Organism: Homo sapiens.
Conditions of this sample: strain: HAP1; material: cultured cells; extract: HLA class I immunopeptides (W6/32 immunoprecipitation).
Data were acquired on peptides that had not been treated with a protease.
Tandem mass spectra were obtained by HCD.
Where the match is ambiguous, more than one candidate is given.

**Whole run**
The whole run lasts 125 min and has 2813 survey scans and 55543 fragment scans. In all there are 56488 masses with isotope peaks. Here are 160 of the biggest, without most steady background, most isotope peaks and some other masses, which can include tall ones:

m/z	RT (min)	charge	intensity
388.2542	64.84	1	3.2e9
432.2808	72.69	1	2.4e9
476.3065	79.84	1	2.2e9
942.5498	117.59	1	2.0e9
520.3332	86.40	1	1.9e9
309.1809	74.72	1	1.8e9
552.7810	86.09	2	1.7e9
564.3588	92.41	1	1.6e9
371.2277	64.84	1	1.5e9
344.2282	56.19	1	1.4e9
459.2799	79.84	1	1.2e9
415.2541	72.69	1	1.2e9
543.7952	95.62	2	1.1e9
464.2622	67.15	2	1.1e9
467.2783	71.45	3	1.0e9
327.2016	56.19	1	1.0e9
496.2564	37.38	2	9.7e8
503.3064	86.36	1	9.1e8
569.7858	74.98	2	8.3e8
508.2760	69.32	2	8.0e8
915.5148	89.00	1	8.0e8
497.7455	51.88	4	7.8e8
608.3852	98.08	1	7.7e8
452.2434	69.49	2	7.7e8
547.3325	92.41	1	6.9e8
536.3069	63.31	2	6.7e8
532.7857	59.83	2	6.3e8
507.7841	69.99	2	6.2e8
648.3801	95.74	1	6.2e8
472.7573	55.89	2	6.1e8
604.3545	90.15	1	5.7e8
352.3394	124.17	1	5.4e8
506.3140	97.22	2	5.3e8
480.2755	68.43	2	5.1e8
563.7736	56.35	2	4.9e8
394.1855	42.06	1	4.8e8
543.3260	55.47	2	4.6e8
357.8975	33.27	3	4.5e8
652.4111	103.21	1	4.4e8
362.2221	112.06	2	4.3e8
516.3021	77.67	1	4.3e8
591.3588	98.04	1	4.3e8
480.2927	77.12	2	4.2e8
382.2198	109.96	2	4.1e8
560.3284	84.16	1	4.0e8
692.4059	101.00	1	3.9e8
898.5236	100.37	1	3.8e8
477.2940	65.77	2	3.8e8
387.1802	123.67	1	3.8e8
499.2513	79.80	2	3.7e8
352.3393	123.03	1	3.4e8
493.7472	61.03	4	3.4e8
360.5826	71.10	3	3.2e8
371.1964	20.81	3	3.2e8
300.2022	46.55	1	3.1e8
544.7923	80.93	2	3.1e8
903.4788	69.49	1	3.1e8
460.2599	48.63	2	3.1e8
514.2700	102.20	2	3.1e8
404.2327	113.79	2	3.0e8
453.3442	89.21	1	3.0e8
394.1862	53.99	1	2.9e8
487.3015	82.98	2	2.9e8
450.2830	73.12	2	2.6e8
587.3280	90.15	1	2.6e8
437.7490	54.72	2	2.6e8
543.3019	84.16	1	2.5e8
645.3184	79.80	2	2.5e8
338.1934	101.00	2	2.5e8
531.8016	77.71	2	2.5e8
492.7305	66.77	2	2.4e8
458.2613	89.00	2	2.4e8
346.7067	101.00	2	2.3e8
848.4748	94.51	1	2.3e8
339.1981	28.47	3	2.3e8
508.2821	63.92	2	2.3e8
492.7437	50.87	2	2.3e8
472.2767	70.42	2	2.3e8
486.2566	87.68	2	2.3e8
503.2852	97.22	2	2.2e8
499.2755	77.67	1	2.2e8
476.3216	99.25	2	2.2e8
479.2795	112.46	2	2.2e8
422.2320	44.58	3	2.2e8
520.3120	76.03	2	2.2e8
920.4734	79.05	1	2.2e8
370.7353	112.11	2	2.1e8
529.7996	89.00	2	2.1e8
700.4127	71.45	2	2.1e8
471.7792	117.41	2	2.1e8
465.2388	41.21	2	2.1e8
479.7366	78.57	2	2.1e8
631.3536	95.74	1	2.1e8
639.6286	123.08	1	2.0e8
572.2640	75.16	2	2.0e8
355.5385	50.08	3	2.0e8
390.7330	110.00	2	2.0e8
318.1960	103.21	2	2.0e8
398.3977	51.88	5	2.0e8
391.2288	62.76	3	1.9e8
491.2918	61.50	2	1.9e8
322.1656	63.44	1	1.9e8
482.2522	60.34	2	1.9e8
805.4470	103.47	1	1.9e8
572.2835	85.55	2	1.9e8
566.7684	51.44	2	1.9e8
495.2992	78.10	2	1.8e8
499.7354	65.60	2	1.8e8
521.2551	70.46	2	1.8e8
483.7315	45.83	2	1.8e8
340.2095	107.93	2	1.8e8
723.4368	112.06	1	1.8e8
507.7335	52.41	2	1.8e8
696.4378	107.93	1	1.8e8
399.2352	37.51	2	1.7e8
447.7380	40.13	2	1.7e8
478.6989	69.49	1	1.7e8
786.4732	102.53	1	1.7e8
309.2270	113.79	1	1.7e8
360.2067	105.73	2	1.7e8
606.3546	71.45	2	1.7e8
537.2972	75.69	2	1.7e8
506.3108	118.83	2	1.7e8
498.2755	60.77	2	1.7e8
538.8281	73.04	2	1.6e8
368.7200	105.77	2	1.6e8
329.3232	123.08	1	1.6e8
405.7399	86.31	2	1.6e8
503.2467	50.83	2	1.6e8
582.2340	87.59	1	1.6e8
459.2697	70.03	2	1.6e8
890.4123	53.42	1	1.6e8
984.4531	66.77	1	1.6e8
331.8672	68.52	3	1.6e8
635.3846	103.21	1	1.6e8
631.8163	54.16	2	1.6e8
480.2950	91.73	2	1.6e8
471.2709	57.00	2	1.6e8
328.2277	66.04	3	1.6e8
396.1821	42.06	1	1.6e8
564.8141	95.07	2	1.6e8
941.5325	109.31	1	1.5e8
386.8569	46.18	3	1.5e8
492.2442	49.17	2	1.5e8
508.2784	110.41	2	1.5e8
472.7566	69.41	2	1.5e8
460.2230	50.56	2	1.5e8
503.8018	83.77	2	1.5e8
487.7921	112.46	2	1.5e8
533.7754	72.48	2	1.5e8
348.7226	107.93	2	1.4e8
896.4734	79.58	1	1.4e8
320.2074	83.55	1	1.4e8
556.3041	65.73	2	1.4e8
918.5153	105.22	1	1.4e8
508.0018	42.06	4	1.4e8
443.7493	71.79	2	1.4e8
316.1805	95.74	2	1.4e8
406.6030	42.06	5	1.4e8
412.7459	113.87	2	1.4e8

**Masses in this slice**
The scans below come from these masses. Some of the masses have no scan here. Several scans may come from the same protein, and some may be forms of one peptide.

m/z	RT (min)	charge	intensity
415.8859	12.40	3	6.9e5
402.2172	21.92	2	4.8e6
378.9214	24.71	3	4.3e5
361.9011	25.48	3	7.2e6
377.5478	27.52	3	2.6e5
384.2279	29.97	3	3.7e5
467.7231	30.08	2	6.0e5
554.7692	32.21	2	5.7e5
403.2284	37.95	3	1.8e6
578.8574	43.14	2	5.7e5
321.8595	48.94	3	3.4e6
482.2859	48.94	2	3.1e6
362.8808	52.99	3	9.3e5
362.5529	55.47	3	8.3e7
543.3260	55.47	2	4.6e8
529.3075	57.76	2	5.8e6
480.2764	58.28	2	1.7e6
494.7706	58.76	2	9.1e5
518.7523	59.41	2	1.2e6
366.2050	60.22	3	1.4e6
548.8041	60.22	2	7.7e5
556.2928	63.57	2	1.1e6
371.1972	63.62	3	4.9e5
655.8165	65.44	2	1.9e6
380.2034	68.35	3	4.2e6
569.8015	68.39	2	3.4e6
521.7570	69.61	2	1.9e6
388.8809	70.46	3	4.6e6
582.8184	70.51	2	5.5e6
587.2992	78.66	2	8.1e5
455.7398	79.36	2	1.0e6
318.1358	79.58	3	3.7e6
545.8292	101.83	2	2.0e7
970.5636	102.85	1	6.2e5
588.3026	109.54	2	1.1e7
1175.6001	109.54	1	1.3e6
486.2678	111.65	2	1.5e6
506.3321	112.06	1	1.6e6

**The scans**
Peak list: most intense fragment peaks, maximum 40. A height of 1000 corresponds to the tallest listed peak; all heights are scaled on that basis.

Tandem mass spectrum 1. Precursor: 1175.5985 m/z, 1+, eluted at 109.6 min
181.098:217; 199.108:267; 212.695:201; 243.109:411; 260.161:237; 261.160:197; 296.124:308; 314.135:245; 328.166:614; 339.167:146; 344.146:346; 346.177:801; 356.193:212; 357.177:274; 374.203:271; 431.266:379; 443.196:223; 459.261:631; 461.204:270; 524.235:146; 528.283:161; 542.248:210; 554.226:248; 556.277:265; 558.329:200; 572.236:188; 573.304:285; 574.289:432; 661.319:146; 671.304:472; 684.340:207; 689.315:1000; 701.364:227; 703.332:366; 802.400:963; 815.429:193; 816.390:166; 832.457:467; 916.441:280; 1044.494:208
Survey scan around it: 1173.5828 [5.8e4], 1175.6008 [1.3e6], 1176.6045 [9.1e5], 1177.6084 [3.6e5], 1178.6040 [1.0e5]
Peak assignments: y2 +QL 260.16; y3 +N 374.20; y7 832.46; b3 +VED 344.15; b5 +PT 542.25; b6 +F 689.32; b7 +L 802.40; b8 +N 916.44; b9 +Q 1044.49; y3-H2O 356.19; y7-NH3 815.43; b5-H2O 524.24; b6-H2O 671.30; a6 661.32; internal DPT-H2O 296.12; internal DPT 314.14; internal PTF-H2O 328.17; internal PTF 346.18; internal PTFL 459.26; internal DPTF 461.20; internal PTFLN 573.30; internal PTFLNQ 701.36
Best candidate: VEDPTFLNQL
Est. probability: 0.99

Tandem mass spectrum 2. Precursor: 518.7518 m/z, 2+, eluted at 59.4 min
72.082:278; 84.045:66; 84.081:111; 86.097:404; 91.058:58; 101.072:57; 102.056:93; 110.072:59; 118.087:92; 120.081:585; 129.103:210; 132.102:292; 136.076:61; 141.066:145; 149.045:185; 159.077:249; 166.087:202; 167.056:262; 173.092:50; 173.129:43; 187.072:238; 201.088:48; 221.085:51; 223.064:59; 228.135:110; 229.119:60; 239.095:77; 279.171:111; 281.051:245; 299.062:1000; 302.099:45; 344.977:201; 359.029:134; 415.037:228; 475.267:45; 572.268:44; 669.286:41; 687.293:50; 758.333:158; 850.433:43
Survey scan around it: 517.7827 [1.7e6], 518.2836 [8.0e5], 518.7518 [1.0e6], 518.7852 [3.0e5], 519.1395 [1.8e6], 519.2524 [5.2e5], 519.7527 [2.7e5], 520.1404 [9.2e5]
Peak assignments: y1 +L 132.10; y2 +F 279.17; y7 850.43; b2 +GE 187.07; b3 +D 302.10; b6 +EKQ 687.29; b7 +A 758.33; b6-H2O 669.29; a2 159.08; internal KQAF 475.27; immonium E-H2O 84.05; immonium K-NH3 84.08; immonium L/I 86.10; immonium Q 101.07; immonium E 102.06; immonium F 120.08
Best candidate: GEDEKQAFL
Est. probability: 0.99

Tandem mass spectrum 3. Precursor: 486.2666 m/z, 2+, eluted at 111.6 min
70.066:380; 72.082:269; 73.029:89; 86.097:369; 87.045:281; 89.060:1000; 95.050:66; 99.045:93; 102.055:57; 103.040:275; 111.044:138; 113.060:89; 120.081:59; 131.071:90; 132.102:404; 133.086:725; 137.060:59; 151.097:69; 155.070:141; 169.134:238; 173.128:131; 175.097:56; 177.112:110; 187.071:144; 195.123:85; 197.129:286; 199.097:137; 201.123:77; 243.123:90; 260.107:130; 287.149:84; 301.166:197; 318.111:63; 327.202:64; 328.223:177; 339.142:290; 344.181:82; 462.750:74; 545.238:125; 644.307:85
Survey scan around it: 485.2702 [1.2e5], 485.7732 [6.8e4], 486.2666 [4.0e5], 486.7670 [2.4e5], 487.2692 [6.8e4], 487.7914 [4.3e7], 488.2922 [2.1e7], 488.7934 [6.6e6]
Peak assignments: y1 +L 132.10; y3 +PV 328.22; b2 +GE 187.07; b3 +M 318.11; b5 +QV 545.24; b6 +V 644.31; internal QVV 327.20; immonium P 70.07; immonium V 72.08; immonium L/I 86.10; immonium E 102.06
Best candidate: GEMQVVPVL
Est. probability: 0.99

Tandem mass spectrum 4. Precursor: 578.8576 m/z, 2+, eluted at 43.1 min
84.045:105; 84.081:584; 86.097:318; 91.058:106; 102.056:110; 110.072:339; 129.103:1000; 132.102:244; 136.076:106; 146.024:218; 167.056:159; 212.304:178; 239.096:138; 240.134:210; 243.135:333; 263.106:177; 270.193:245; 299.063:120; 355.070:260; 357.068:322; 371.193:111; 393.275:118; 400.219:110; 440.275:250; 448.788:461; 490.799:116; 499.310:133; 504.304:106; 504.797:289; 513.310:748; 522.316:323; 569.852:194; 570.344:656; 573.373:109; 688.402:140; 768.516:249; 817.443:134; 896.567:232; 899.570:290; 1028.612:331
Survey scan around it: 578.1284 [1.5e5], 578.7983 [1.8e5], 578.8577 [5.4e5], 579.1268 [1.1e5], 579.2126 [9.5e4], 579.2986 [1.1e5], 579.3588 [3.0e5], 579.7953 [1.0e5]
Peak assignments: y1 +L 132.10; y7 899.57; y8 +E 1028.61; b6 768.52; b7 +Q 896.57; b7 2+ 448.79; b8 2+ +E 513.31; y2-H2O 243.14; y3-H2O 371.19; b2-H2O 240.13; b7-NH3 2+ 440.28; b8-H2O 2+ 504.30; b8-NH3 2+ 504.80; precursor-H2O 2+ 569.85; precursor-NH3 2+ 570.34; internal RI 270.19; immonium E-H2O 84.05; immonium K-NH3 84.08; immonium L/I 86.10; immonium E 102.06
Best candidate: KEKRIIQEL
Est. probability: 0.99

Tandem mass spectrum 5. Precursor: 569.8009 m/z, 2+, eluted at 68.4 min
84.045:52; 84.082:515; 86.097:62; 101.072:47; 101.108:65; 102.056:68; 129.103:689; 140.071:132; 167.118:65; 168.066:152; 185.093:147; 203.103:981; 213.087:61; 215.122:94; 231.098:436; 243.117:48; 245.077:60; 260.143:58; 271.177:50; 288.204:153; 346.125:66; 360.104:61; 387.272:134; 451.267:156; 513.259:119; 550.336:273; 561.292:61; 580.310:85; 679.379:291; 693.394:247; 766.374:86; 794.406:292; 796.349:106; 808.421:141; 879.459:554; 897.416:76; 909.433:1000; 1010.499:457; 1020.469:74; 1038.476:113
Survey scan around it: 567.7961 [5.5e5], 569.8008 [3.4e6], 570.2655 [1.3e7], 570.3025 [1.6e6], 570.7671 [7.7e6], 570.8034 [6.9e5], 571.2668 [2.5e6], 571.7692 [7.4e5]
Peak assignments: y2 +RL 288.20; y3 +Y 451.27; y4 +E 580.31; y5 +I 693.39; y6 +D 808.42; y7 +A 879.46; y8 +M 1010.50; b2 +KM 260.14; y2-NH3 271.18; b2-NH3 243.12; a1 101.11; precursor-NH3 2+ 561.29; immonium E-H2O 84.05; immonium K-NH3 84.08; immonium L/I 86.10; immonium E 102.06
Best candidate: KMADIEYRL
Est. probability: 0.99
Probable second peptide in the scan: TEDDEYVRL (2+), giving b2 231.10; b3 346.13; y3 387.27; y4 550.34; y5 679.38; y6 794.41; y7 909.43; y8 1038.48

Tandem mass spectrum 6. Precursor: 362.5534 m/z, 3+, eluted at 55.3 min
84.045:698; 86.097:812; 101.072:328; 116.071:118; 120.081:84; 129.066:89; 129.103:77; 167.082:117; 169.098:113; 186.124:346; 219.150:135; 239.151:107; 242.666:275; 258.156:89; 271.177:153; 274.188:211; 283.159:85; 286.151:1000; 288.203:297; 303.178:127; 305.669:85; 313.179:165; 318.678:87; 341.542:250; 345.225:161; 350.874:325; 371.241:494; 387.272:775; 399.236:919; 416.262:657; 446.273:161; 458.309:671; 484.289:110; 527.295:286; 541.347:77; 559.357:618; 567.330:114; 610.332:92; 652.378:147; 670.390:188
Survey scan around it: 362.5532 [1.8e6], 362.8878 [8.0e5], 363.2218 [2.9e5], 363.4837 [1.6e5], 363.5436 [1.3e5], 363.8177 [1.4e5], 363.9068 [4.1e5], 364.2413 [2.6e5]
Peak assignments: y2 +RL 288.20; y3 +V 387.27; y4 +A 458.31; y5 +T 559.36; b2 +RE 286.15; b3 +I 399.24; b4 +Q 527.30; y2-NH3 271.18; y5-H2O 541.35; y6-NH3 670.39; b5-H2O 610.33; b5-H2O 2+ 305.67; a2 258.16; a3 371.24; immonium E-H2O 84.05; immonium L/I 86.10; immonium Q 101.07
Best candidate: REIQTAVRL
Est. probability: 0.99

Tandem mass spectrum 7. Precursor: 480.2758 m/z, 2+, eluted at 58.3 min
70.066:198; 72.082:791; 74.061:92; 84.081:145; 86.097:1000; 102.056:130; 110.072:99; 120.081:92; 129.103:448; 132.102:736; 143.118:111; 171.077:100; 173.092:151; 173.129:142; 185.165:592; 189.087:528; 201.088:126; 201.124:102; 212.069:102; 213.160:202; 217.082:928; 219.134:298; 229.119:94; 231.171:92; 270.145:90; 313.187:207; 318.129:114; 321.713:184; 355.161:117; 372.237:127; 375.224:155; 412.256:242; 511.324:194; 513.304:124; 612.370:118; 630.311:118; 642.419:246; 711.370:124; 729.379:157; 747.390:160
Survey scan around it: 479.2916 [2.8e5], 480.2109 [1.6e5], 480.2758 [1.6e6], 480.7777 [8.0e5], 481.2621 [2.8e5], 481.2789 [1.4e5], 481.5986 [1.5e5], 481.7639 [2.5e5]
Peak assignments: y1 +I 132.10; y2 +V 231.17; y6 642.42; y6 2+ 321.71; y7 2+ +T 372.24; b2 +SE 217.08; b3 +T 318.13; b6 +PSK 630.31; b7 +V 729.38; y2-H2O 213.16; b7-H2O 711.37; a2 189.09; internal PSK 313.19; internal PSKV 412.26; internal PSKVV 511.32; immonium P 70.07; immonium V 72.08; immonium T 74.06; immonium K-NH3 84.08; immonium L/I 86.10; immonium E 102.06
Best candidate: SETPSKVVI
Est. probability: 0.98

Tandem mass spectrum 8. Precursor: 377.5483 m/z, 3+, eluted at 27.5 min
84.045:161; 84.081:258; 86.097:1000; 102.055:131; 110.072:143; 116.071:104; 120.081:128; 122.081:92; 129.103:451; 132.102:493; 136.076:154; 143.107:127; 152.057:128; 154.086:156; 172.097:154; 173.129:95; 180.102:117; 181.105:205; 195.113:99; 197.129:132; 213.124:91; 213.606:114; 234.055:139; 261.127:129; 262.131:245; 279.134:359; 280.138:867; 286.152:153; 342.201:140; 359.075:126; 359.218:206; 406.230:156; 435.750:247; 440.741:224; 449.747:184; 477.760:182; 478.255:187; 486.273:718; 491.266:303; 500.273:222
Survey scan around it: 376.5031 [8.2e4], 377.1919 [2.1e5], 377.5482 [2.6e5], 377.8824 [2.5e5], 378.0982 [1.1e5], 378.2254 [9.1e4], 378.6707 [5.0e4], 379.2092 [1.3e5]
Peak assignments: y1 +L 132.10; b2 +RE 286.15; b5 2+ +IQR 342.20; b6 2+ +Q 406.23; b7 2+ +S 449.75; b8 2+ +T 500.27; b7-H2O 2+ 440.74; b8-H2O 2+ 491.27; immonium E-H2O 84.05; immonium L/I 86.10; immonium E 102.06
Best candidate: REIQRQSTL
Est. probability: 0.99

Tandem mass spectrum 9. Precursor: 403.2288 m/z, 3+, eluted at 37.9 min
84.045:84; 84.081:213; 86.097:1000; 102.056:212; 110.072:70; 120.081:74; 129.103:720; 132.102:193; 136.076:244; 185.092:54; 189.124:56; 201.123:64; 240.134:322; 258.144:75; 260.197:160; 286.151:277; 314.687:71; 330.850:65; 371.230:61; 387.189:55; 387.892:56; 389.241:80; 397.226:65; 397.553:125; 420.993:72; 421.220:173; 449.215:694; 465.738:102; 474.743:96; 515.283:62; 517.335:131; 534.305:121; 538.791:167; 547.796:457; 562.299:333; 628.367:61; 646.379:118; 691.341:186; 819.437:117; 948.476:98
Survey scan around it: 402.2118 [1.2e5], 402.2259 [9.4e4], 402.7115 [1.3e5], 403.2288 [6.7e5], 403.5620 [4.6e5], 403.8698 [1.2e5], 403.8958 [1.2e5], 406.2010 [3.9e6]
Peak assignments: y1 +L 132.10; y2 +K 260.20; y3 +E 389.24; y5 +KE 646.38; b4 562.30; b6 +KE 819.44; b7 +E 948.48; b7 2+ 474.74; b8 2+ +K 538.79; y3-H2O 371.23; y5-H2O 628.37; y5-H2O 2+ 314.69; b7-H2O 2+ 465.74; a4 534.31; precursor-H2O 3+ 397.23; precursor-NH3 3+ 397.55; internal EK-H2O 240.13; internal EK 258.14; internal EKE 387.19; internal KEEK 515.28; immonium E-H2O 84.05; immonium K-NH3 84.08; immonium L/I 86.10; immonium E 102.06; immonium Y 136.08
Best candidate: YRLEKEEKL
Est. probability: 0.85
Other possibilities: EEKKIEYRL (0.10)

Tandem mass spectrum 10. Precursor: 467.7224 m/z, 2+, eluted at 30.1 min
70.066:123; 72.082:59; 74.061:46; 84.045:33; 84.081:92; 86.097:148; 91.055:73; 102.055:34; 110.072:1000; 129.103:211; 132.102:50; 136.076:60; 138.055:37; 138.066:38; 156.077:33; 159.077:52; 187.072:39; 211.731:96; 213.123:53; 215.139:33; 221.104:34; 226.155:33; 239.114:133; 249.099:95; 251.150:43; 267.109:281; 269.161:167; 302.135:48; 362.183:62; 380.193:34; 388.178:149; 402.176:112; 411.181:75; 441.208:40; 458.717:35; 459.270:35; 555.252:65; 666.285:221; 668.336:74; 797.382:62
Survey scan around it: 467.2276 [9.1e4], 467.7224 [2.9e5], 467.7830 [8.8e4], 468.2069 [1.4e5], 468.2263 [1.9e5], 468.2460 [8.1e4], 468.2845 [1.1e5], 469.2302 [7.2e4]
Peak assignments: y1 +L 132.10; y2 +H 269.16; y4 +GD 441.21; y5 +N 555.25; y6 +I 668.34; y7 +E 797.38; b2 +HE 267.11; b3 +I 380.19; b6 +NGD 666.29; b7 2+ +H 402.18; y2-H2O 251.15; b2-H2O 249.10; b3-H2O 362.18; a2 239.11; precursor-H2O 2+ 458.72; immonium E-H2O 84.05; immonium L/I 86.10; immonium E 102.06; immonium H 110.07
Best candidate: HEINGDHL
Est. probability: 0.99

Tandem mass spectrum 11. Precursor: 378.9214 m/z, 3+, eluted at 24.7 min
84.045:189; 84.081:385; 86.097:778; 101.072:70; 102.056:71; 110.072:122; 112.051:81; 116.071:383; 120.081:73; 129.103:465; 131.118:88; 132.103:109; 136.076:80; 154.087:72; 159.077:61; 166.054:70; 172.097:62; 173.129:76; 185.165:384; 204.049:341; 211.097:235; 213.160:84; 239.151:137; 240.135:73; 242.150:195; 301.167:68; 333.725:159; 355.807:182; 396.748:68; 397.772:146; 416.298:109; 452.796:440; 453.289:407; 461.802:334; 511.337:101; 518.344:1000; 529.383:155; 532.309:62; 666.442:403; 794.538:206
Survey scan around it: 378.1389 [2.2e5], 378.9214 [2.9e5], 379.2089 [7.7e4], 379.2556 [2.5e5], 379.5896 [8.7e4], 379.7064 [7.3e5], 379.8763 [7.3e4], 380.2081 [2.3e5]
Peak assignments: y1 +L 132.10; y3 +RK 416.30; y4 +L 529.38; y5 +H 666.44; y5 2+ 333.73; y6 +K 794.54; y6 2+ 397.77; y7 2+ +Q 461.80; y8 2+ +L 518.34; b2 +VL 213.16; y7-NH3 2+ 453.29; a2 185.17; internal LQ 242.15; immonium Q-NH3 84.05; immonium K-NH3 84.08; immonium L/I 86.10; immonium Q 101.07; immonium H 110.07
Best candidate: VLQKHLRKL
Est. probability: 0.99

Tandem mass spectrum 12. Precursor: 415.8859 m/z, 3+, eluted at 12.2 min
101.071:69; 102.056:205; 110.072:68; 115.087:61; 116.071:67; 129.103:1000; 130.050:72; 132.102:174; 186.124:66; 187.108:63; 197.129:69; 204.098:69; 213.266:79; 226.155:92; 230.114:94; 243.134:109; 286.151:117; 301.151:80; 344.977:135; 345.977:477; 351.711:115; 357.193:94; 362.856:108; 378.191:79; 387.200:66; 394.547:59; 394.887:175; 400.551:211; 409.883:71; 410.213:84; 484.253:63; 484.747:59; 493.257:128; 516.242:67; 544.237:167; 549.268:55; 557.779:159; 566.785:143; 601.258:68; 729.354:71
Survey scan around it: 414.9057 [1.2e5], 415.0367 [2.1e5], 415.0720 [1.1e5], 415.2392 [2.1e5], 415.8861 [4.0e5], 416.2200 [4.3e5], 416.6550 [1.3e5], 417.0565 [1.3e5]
Peak assignments: y1 +L 132.10; y6 2+ 351.71; b2 +RE 286.15; b4 +EE 544.24; b5 +G 601.26; b6 +K 729.35; b8 2+ +KQ 493.26; b9 2+ +E 557.78; y2-H2O 243.13; b8-H2O 2+ 484.25; b8-NH3 2+ 484.75; b9-NH3 2+ 549.27; a3 387.20; a4 516.24; precursor-H2O 3+ 409.88; precursor-NH3 3+ 410.21; immonium Q 101.07; immonium E 102.06
Best candidate: REEEGKKQEL
Est. probability: 0.99

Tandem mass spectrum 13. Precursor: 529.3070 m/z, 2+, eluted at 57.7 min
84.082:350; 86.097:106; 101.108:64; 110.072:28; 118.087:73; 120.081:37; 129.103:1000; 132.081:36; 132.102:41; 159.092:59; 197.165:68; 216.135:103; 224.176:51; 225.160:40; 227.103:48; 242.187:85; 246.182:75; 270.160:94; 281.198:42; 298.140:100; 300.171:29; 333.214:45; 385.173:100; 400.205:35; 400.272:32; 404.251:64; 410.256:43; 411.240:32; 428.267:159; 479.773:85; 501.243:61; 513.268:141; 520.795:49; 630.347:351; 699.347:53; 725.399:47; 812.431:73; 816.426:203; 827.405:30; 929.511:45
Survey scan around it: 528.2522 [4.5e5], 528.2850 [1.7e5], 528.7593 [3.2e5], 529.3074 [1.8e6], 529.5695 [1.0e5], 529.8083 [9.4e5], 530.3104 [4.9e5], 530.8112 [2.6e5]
Peak assignments: y1 +V 118.09; y2 +K 246.18; y3 +S 333.21; y4 +A 404.25; y6 +PE 630.35; y7 +W 816.43; y8 +L 929.51; b2 +KL 242.19; b3 +W 428.27; b6 +PEA 725.40; b7 +S 812.43; y7-NH3 2+ 400.21; b2-H2O 224.18; b2-NH3 225.16; b3-H2O 410.26; b3-NH3 411.24; a1 101.11; a3 400.27; precursor-NH3 2+ 520.80; internal SK 216.14; internal PE 227.10; internal PEA 298.14; internal LW 300.17; internal PEAS 385.17; internal PEASK 513.27; immonium K-NH3 84.08; immonium L/I 86.10; immonium W 159.09
Best candidate: KLWPEASKV
Est. probability: 0.99

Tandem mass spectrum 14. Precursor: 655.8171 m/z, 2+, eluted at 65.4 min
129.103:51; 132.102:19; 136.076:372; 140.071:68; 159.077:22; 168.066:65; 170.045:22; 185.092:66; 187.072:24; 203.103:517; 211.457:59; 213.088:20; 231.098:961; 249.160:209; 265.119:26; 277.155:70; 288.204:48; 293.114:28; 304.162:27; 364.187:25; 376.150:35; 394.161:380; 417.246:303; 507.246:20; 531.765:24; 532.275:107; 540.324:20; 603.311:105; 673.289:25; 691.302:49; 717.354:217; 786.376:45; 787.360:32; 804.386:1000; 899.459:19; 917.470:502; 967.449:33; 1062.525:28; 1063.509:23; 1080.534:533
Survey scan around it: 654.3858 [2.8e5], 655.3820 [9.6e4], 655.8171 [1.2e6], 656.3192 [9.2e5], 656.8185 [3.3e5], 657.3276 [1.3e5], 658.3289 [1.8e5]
Peak assignments: y1 +L 132.10; y2 +R 288.20; y3 +E 417.25; y4 +D 532.28; y5 +A 603.31; y6 +N 717.35; y7 +S 804.39; y8 +L 917.47; y9 +Y 1080.53; b2 +TE 231.10; b3 +Y 394.16; b4 +L 507.25; y7-H2O 786.38; y7-NH3 787.36; y8-H2O 899.46; y9-H2O 1062.53; y9-NH3 1063.51; y9-H2O 2+ 531.77; b2-H2O 213.09; b3-H2O 376.15; a2 203.10; internal AD-CO 159.08; internal AD 187.07; internal YL-CO 249.16; internal EY-CO 265.12; internal YL 277.16; internal EY 293.11; internal YLS 364.19; immonium Y 136.08
Best candidate: TEYLSNADERL
Est. probability: 0.99

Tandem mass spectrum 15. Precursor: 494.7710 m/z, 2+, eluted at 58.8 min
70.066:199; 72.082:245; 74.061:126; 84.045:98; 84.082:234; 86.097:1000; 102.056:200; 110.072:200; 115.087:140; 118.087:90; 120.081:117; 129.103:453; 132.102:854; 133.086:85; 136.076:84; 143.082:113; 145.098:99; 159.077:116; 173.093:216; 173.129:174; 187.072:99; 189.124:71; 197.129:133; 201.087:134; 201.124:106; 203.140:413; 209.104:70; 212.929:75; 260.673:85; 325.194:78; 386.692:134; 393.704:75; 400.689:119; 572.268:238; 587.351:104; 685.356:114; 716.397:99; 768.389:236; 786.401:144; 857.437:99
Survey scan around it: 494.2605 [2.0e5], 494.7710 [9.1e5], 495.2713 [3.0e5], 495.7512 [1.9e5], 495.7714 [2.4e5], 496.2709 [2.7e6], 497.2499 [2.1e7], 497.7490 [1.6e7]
Peak assignments: y1 +L 132.10; y2 +A 203.14; b5 572.27; b6 +L 685.36; b7 +T 786.40; b7 2+ 393.70; b8 +A 857.44; b7-H2O 768.39; internal TA-CO 145.10; internal EG-CO 159.08; internal TA 173.09; internal EG 187.07; immonium T 74.06; immonium E-H2O 84.05; immonium K-NH3 84.08; immonium L/I 86.10; immonium E 102.06
Best candidate: KEGQELTAL
Est. probability: 0.98

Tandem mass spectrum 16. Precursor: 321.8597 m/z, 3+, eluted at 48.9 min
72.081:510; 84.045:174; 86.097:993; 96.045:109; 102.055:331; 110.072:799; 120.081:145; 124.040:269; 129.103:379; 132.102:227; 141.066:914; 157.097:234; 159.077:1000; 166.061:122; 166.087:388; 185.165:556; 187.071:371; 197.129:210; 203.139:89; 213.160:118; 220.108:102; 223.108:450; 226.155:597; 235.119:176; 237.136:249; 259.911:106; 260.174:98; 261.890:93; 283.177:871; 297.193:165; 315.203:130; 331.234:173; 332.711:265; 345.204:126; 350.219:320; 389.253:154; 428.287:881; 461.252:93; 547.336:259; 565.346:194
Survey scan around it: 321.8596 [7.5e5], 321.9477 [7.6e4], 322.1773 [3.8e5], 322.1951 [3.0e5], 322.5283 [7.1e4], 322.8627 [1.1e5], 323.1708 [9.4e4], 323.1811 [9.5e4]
Peak assignments: y1 +L 132.10; y2 +A 203.14; y3 +K 331.23; y4 +P 428.29; y5 +H 565.35; y5 2+ 283.18; y6 2+ +V 332.71; y7 2+ +L 389.25; b2 +GE 187.07; a2 159.08; internal LV-CO 185.17; internal LV 213.16; internal PK 226.16; internal HP 235.12; internal VH 237.14; internal PKA 297.19; internal LVH 350.22; immonium V 72.08; immonium E-H2O 84.05; immonium L/I 86.10; immonium E 102.06; immonium H 110.07
Best candidate: GELVHPKAL
Est. probability: 0.99

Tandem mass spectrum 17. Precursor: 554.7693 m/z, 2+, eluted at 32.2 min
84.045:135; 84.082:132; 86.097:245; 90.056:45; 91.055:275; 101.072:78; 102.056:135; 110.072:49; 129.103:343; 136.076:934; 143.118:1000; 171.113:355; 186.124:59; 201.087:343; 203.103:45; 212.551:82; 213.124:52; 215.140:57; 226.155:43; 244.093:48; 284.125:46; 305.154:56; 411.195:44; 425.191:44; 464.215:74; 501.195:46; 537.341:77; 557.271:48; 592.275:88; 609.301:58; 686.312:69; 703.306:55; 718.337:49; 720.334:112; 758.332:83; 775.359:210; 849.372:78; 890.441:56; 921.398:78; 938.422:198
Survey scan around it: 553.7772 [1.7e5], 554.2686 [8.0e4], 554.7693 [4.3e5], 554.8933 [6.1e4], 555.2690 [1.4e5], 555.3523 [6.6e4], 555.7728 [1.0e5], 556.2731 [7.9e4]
Peak assignments: y1 +A 90.06; y6 718.34; y7 +G 775.36; y8 +Y 938.42; b2 +GL 171.11; b8 890.44; y2-H2O 201.09; y7-NH3 758.33; y8-NH3 921.40; a2 143.12; internal GK 186.12; internal DQ 244.09; internal YGKD 464.22; internal DQQE 501.20; immonium E-H2O 84.05; immonium K-NH3 84.08; immonium L/I 86.10; immonium Q 101.07; immonium E 102.06; immonium Y 136.08
Best candidate: GLYGKDQQEA
Est. probability: 0.99

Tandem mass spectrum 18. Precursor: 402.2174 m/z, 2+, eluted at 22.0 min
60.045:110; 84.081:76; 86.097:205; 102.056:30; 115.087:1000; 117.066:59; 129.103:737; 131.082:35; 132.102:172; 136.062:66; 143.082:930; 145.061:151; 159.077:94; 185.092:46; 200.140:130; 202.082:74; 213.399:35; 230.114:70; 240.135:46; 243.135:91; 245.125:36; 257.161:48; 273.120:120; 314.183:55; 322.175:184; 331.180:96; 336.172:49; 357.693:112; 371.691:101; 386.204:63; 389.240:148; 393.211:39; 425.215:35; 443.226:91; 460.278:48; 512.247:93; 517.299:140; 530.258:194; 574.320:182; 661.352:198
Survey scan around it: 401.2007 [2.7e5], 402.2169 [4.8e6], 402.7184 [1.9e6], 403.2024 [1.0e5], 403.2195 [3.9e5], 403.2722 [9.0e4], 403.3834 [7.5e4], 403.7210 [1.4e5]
Peak assignments: y1 +L 132.10; y3 +KE 389.24; y4 +A 460.28; y5 +G 517.30; y6 +G 574.32; y7 +S 661.35; y7 2+ 331.18; b2 +AA 143.08; b3 +S 230.11; y2-H2O 243.14; y7-H2O 2+ 322.18; y8-H2O 2+ 357.69; a2 115.09; precursor-H2O 2+ 393.21; internal SG-CO 117.07; internal AS-CO 131.08; internal SG 145.06; internal AS 159.08; internal AK 200.14; internal SGG 202.08; internal GAK 257.16; internal ASGG 273.12; internal GGAK 314.18; internal GAKE 386.20; immonium S 60.05; immonium K-NH3 84.08; immonium L/I 86.10; immonium E 102.06
Best candidate: AASGGAKEL
Est. probability: 0.99

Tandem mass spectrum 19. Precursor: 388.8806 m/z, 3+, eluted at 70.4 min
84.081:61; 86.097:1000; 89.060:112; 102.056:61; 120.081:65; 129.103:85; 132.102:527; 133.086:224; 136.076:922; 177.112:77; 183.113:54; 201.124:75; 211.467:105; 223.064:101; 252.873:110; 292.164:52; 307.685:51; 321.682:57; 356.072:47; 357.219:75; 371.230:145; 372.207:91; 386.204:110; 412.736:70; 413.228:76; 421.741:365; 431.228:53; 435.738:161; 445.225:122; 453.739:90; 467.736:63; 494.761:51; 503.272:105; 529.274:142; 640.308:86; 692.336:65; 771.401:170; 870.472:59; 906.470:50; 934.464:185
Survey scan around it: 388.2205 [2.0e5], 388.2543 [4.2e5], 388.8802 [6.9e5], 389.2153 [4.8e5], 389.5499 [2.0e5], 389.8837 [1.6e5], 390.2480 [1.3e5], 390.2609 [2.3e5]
Peak assignments: y1 +L 132.10; b4 529.27; b5 2+ +L 321.68; b6 +E 771.40; b6 2+ 386.20; b7 +V 870.47; b7 2+ 435.74; immonium K-NH3 84.08; immonium L/I 86.10; immonium E 102.06; immonium Y 136.08
Best candidate: REKDLEVYL
Est. probability: 0.99

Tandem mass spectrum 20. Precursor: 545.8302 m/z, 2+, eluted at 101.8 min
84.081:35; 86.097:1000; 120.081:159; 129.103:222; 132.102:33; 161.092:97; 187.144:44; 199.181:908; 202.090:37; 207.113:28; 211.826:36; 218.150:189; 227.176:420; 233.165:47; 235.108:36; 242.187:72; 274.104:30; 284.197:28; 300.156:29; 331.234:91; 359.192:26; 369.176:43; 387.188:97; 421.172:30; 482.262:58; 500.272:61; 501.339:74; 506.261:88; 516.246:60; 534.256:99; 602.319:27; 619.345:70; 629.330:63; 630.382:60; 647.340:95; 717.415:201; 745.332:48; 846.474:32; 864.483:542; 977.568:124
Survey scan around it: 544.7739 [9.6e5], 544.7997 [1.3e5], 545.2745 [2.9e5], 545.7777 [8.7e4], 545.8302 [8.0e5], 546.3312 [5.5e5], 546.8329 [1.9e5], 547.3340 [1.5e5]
Peak assignments: y2 +KA 218.15; y3 +I 331.23; y5 +GL 501.34; y6 +E 630.38; y7 +S 717.42; y8 +F 864.48; y9 +L 977.57; b2 +IL 227.18; b6 647.34; y8-H2O 846.47; b6-H2O 629.33; a2 199.18; a6 619.35; internal FS-CO 207.11; internal FS 235.11; internal IK 242.19; internal SEG 274.10; internal GLI 284.20; internal EGL 300.16; internal SEGL 387.19; internal FSEG 421.17; immonium K-NH3 84.08; immonium L/I 86.10; immonium F 120.08
Best candidate: ILFSEGLIKA
Est. probability: 0.99

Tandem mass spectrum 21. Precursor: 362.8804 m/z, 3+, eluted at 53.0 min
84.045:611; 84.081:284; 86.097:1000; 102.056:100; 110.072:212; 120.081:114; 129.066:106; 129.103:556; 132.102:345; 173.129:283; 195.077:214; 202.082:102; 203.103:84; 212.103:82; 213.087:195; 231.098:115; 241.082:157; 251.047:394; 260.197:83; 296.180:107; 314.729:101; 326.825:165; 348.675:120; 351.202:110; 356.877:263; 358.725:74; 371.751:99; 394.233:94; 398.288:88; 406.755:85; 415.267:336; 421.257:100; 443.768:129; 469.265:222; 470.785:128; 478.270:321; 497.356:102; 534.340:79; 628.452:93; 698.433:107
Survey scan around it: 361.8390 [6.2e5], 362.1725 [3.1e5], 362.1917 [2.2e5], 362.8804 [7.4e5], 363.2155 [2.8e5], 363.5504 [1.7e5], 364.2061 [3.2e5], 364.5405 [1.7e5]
Peak assignments: y1 +L 132.10; y2 +K 260.20; y5 +VRL 628.45; y5 2+ 314.73; y6 2+ +N 371.75; y7 2+ +S 415.27; b8 2+ 478.27; y7-NH3 2+ 406.76; y8-H2O 2+ 470.79; b2-NH3 241.08; b6-H2O 2+ 348.68; b8-H2O 2+ 469.27; precursor-H2O 3+ 356.88; internal SN 202.08; internal RLK 398.29; internal VRLK 497.36; immonium E-H2O 84.05; immonium K-NH3 84.08; immonium L/I 86.10; immonium E 102.06
Best candidate: QESNVRLKL
Est. probability: 0.99

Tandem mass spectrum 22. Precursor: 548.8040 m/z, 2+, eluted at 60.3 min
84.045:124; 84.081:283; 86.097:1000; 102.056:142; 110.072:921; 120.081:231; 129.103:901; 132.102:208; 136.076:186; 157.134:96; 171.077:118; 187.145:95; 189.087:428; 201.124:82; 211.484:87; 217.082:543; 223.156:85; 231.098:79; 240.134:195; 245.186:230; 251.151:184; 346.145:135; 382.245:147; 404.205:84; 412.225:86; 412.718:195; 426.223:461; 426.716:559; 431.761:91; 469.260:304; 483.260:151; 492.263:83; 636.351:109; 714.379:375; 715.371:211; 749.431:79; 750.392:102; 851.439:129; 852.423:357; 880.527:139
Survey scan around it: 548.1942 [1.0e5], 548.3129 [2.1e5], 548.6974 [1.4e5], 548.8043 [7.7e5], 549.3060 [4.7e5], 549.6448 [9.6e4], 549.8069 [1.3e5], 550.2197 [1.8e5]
Peak assignments: y1 +L 132.10; y2 +L 245.19; y3 +H 382.25; y7 880.53; b2 +SE 217.08; b6 715.37; b7 +H 852.42; b7 2+ 426.72; b8 2+ +L 483.26; y7-H2O 2+ 431.76; a2 189.09; internal HL-CO 223.16; internal HL 251.15; immonium E-H2O 84.05; immonium K-NH3 84.08; immonium L/I 86.10; immonium E 102.06; immonium H 110.07
Best candidate: SEEKLQHLL
Est. probability: 0.95

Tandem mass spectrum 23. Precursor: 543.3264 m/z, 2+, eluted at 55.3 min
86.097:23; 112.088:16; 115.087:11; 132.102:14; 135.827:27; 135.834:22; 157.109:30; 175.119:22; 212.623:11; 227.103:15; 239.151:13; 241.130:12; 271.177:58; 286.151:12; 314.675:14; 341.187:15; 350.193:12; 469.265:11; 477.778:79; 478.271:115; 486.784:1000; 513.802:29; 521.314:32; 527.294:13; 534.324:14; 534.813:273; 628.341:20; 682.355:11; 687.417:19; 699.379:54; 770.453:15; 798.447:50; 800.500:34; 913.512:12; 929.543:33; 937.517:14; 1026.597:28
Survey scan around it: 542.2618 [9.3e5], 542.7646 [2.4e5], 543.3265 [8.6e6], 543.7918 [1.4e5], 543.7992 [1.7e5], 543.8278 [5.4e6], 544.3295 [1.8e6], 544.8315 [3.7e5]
Peak assignments: y1 +L 132.10; y6 687.42; y7 +I 800.50; y8 +E 929.54; b2 +RE 286.15; b4 +IQ 527.29; b5 +T 628.34; b5 2+ 314.68; b6 +A 699.38; b6 2+ 350.19; b7 +V 798.45; b8 2+ +R 477.78; y2-NH3 271.18; b6-NH3 682.36; b6-H2O 2+ 341.19; b8-NH3 937.52; b8-NH3 2+ 469.27; a7 770.45; precursor-H2O 2+ 534.32; precursor-NH3 2+ 534.81; immonium L/I 86.10; immonium R-NH3 112.09
Best candidate: REIQTAVRL
Est. probability: 0.99

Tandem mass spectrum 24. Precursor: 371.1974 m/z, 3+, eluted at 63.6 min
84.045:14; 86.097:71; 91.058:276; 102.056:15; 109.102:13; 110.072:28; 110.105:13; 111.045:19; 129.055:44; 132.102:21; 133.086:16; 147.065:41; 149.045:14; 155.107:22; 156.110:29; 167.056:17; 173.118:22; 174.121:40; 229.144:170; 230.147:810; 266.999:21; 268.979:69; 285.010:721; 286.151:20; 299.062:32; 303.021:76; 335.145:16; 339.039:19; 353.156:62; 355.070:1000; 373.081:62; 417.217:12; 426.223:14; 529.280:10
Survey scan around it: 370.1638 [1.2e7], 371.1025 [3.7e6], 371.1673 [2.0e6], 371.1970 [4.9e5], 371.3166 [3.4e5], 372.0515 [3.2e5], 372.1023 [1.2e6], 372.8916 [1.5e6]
Peak assignments: y1 +L 132.10; b7 2+ 426.22; b7-H2O 2+ 417.22; immonium E-H2O 84.05; immonium L/I 86.10; immonium E 102.06; immonium H 110.07
Best candidate: HEDRIISEL
Est. probability: 0.90

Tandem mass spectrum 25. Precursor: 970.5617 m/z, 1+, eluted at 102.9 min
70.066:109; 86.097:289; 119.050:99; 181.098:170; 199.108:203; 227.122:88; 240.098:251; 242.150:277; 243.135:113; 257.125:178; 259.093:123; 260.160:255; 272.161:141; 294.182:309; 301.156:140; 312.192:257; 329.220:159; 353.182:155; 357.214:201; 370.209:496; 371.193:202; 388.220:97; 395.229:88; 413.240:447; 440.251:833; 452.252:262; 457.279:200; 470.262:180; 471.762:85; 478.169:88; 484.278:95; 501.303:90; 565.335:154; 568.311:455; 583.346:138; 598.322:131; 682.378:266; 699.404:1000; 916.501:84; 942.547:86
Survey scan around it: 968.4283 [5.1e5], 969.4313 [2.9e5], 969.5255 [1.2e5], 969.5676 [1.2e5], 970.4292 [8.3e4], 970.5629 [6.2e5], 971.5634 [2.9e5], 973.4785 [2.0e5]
Peak assignments: y2 +QL 260.16; y3 +Q 388.22; y4 +L 501.30; y6 +PT 699.40; b3 +SAI 272.16; b5 +PT 470.26; b6 +L 583.35; y2-H2O 242.15; y3-H2O 370.21; y4-NH3 484.28; y6-NH3 682.38; b5-H2O 452.25; b6-H2O 565.34; internal IPT-H2O 294.18; internal IPT 312.19; internal PTLQ 440.25; internal PTLQQ 568.31; immonium P 70.07; immonium L/I 86.10
Best candidate: SAIPTLQQL
Est. probability: 0.95

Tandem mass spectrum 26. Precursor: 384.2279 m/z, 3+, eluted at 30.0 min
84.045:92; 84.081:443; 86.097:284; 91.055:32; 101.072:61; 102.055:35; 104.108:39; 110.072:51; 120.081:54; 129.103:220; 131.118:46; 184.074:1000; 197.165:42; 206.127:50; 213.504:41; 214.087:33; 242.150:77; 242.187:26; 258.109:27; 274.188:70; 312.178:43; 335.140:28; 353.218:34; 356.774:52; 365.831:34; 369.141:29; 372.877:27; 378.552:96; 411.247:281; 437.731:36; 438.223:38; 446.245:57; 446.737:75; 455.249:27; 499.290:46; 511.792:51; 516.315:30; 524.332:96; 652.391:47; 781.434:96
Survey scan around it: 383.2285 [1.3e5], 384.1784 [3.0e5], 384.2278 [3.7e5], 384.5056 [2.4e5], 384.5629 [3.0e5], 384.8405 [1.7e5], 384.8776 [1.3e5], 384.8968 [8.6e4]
Peak assignments: y2 +RV 274.19; y3 +H 411.25; y3 2+ 206.13; y4 +I 524.33; y5 +Q 652.39; y6 +E 781.43; y7 2+ +Q 455.25; y8 2+ +L 511.79; b2 +KL 242.19; b4 +QE 499.29; y7-H2O 2+ 446.25; y7-NH3 2+ 446.74; b3-NH3 353.22; precursor-NH3 3+ 378.55; immonium E-H2O 84.05; immonium K-NH3 84.08; immonium L/I 86.10; immonium Q 101.07; immonium E 102.06; immonium H 110.07
Best candidate: KLQEQIHRV
Est. probability: 0.99

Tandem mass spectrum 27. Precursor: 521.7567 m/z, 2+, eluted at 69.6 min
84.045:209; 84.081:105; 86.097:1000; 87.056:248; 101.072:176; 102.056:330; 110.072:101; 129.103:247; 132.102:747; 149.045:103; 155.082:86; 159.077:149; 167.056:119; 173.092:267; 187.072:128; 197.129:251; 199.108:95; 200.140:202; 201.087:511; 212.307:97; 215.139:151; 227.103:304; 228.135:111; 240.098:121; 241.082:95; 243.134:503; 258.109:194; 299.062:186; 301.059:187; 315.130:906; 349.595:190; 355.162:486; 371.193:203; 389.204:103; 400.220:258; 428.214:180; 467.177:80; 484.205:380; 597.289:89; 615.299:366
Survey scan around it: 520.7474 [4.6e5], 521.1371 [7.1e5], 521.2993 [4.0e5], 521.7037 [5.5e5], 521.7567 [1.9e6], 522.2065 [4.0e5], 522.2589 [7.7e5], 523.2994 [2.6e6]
Peak assignments: y1 +I 132.10; y3 +QE 389.20; y5 +PE 615.30; b2 +AE 201.09; b3 +N 315.13; b4 +L 428.21; y2-H2O 243.13; y3-H2O 371.19; y5-H2O 597.29; a2 173.09; a4 400.22; internal PE-CO 199.11; internal NL-CO 200.14; internal PE 227.10; internal NL 228.14; internal EQ-H2O 240.10; internal EQ 258.11; internal PEQ 355.16; internal PEQE 484.21; immonium E-H2O 84.05; immonium L/I 86.10; immonium N 87.06; immonium Q 101.07; immonium E 102.06
Best candidate: AENLPEQEI
Est. probability: 0.99

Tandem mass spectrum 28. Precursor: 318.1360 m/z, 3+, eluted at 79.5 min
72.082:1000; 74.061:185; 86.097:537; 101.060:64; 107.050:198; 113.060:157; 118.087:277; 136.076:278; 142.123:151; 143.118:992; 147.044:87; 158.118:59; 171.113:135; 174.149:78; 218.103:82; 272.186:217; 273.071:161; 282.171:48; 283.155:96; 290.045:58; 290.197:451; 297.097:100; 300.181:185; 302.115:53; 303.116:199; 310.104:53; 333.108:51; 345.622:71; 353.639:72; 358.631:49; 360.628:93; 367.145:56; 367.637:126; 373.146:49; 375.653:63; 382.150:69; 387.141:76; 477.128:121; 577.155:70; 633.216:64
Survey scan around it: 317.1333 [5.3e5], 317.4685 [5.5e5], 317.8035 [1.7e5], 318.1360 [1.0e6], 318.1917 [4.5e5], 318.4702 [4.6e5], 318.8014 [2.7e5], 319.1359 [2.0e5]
Peak assignments: no ion series assigned
Best candidate: no confident match

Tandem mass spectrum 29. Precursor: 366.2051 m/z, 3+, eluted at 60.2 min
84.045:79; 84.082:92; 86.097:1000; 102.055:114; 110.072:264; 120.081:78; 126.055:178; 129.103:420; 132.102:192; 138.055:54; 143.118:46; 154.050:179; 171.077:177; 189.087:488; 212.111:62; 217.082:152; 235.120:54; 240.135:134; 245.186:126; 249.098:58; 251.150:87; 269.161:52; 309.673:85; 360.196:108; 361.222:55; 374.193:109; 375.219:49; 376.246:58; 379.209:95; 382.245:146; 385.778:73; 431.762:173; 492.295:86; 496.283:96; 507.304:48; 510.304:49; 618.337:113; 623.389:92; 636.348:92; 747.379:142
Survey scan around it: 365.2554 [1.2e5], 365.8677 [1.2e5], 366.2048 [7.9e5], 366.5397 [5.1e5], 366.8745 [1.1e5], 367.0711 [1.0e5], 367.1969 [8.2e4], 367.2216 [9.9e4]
The same neutral mass as scan 22, at another charge and at about the same time. The peaks in common include scan 22's b2, y1, y2 and y3.
Peak assignments: y1 +L 132.10; y2 +L 245.19; y3 +H 382.25; y4 +Q 510.30; y5 +L 623.39; y6 2+ +K 376.25; b2 +SE 217.08; y4-H2O 492.30; y7-H2O 2+ 431.76; y8-H2O 2+ 496.28; a2 189.09; internal HL 251.15; internal LQH 379.21; internal KLQH 507.30; immonium E-H2O 84.05; immonium K-NH3 84.08; immonium L/I 86.10; immonium E 102.06; immonium H 110.07
Best candidate: SEEKLQHLL
Est. probability: 0.99

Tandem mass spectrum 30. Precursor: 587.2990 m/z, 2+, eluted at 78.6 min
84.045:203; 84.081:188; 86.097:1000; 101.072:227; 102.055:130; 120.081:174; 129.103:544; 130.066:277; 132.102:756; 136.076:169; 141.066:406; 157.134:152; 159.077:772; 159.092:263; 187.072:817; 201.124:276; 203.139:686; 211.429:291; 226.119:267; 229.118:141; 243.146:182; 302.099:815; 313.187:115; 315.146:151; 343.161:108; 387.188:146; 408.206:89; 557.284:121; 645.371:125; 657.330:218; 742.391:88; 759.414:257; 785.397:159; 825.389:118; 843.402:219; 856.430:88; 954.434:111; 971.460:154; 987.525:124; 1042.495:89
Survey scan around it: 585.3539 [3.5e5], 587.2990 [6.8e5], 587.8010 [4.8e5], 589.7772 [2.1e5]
Peak assignments: y1 +L 132.10; y2 +A 203.14; y5 +KWQ 645.37; y6 +N 759.41; y8 +DL 987.53; b2 +GE 187.07; b3 +D 302.10; b7 843.40; b8 +Q 971.46; b9 +A 1042.50; y3-H2O 313.19; y6-NH3 742.39; b7-H2O 825.39; b8-NH3 954.43; a2 159.08; internal DL-CO 201.12; internal DL 229.12; internal NK 243.15; internal WQ 315.15; internal DLN 343.16; internal NKWQ 557.28; immonium E-H2O 84.05; immonium K-NH3 84.08; immonium L/I 86.10; immonium Q 101.07; immonium E 102.06; immonium W 159.09
Best candidate: GEDLNKWQAL
Est. probability: 0.99

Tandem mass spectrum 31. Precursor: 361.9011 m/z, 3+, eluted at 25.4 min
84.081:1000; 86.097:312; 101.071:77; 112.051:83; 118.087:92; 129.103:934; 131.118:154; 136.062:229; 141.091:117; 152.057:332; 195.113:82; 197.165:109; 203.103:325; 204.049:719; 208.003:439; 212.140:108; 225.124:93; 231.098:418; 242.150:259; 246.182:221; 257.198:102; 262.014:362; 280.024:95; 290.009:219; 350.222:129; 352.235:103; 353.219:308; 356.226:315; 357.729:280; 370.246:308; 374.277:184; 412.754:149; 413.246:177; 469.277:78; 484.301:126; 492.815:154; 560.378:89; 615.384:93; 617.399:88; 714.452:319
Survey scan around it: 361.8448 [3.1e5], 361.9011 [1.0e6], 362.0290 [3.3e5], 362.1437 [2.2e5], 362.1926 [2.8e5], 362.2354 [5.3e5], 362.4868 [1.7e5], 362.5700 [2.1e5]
Peak assignments: y1 +V 118.09; y2 +K 246.18; y3 +K 374.28; y5 +SV 560.38; y6 +G 617.40; y7 +P 714.45; y7 2+ 357.73; b3 +KLQ 370.25; y8-H2O 2+ 412.75; y8-NH3 2+ 413.25; b3-H2O 352.24; b3-NH3 353.22; precursor-NH3 3+ 356.23; internal PGSVK 469.28; immonium K-NH3 84.08; immonium L/I 86.10; immonium Q 101.07
Best candidate: KLQPGSVKKV
Est. probability: 0.99

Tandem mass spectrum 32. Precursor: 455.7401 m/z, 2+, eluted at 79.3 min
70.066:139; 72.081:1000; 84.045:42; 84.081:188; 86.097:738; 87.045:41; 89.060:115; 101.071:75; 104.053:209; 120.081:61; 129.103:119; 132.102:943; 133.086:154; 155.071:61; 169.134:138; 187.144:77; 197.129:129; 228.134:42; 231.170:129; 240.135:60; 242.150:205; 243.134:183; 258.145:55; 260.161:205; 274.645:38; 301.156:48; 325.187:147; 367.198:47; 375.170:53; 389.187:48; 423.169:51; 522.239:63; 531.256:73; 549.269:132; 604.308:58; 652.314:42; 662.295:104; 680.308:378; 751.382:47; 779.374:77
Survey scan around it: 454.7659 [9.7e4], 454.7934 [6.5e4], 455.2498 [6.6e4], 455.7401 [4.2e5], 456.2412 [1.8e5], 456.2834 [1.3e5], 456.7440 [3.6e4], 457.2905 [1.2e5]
Peak assignments: y1 +L 132.10; y2 +V 231.17; b2 +KE 258.15; b5 +FGS 549.27; b6 +M 680.31; b7 +V 779.37; b2-H2O 240.14; b5-H2O 531.26; b6-H2O 662.30; a6 652.31; a7 751.38; internal GSMV 375.17; internal FGSM 423.17; immonium V 72.08; immonium E-H2O 84.05; immonium K-NH3 84.08; immonium L/I 86.10; immonium M 104.05; immonium F 120.08
Best candidate: KEFGSMVL
Est. probability: 0.98

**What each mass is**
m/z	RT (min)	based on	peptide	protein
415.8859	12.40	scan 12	REEEGKKQEL	PALS1
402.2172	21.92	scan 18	AASGGAKEL	DYNC1H1
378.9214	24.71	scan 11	VLQKHLRKL	DYNC1H1
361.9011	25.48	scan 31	KLQPGSVKKV	CNN3
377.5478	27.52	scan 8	REIQRQSTL	HMGXB3
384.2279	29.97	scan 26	KLQEQIHRV	ZFC3H1
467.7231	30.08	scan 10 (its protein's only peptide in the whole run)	HEINGDHL	GPC4 (rests on one peptide)
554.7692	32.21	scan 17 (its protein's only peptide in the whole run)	GLYGKDQQEA	GSTP1 (rests on one peptide)
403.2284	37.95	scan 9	YRLEKEEKL	-
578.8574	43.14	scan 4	KEKRIIQEL	SACS
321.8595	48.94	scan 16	GELVHPKAL	HP1BP3
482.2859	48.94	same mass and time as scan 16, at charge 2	GELVHPKAL	HP1BP3
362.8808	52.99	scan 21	QESNVRLKL	SEPTIN6 (or a close relative)
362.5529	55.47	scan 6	REIQTAVRL	H2BC4 (or a close relative)
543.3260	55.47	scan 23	REIQTAVRL	H2BC4 (or a close relative)
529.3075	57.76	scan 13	KLWPEASKV	SACS
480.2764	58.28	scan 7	SETPSKVVI	ZNF318
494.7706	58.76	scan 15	KEGQELTAL	PALS1
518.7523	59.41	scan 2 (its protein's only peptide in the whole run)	GEDEKQAFL	NCAM2 (rests on one peptide)
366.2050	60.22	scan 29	SEEKLQHLL	HMGXB3
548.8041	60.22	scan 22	SEEKLQHLL	HMGXB3
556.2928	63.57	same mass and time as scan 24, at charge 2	HEDRIISEL	CEP120
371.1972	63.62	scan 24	HEDRIISEL	CEP120
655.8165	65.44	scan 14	TEYLSNADERL	DYNC1H1
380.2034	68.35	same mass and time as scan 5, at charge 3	KMADIEYRL	RFC5
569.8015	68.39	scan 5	KMADIEYRL	RFC5
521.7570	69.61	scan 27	AENLPEQEI	DYNC1H1
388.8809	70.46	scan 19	REKDLEVYL	NISCH
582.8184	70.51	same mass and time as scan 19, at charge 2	REKDLEVYL	NISCH
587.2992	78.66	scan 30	GEDLNKWQAL	DYNC1H1
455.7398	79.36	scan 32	KEFGSMVL	RFC5
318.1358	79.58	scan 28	unknown	-
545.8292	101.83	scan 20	ILFSEGLIKA	MTREX
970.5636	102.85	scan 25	SAIPTLQQL	CCDC14
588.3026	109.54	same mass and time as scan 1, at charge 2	VEDPTFLNQL	DYNC1H1
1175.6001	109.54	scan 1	VEDPTFLNQL	DYNC1H1
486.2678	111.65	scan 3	GEMQVVPVL	MTREX
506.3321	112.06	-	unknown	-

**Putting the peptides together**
- Scans 1, 11, 14, 18, 27 and 30: 6 peptides of Cytoplasmic dynein 1 heavy chain 1 (DYNC1H1, Q14204). These scans cover residues 29-37, 236-245, 1073-1082, 2128-2136, 3550-3560 and 4496-4504 of its 4646 residues.
- Scans 3 and 20: 2 peptides of Exosome RNA helicase MTR4 (MTREX, P42285). These scans cover residues 469-478 and 724-732 of its 1042 residues.
- Scans 4 and 13: 2 peptides of Sacsin (SACS, Q9NZJ4). These scans cover residues 533-541 and 916-924 of its 4579 residues.
- Scans 5 and 32: 2 peptides of Replication factor C subunit 5 (RFC5, P40937). These scans cover residues 81-88 and 304-312 of its 340 residues.
- Scans 8, 22 and 29: 2 peptides of HMG domain-containing protein 3 (HMGXB3, Q12766). These scans cover residues 682-690 and 1007-1015 of its 1292 residues.
- Scans 12 and 15: 2 peptides of Protein PALS1 (PALS1, Q8N3R9). These scans cover residues 70-79 and 203-211 of its 675 residues.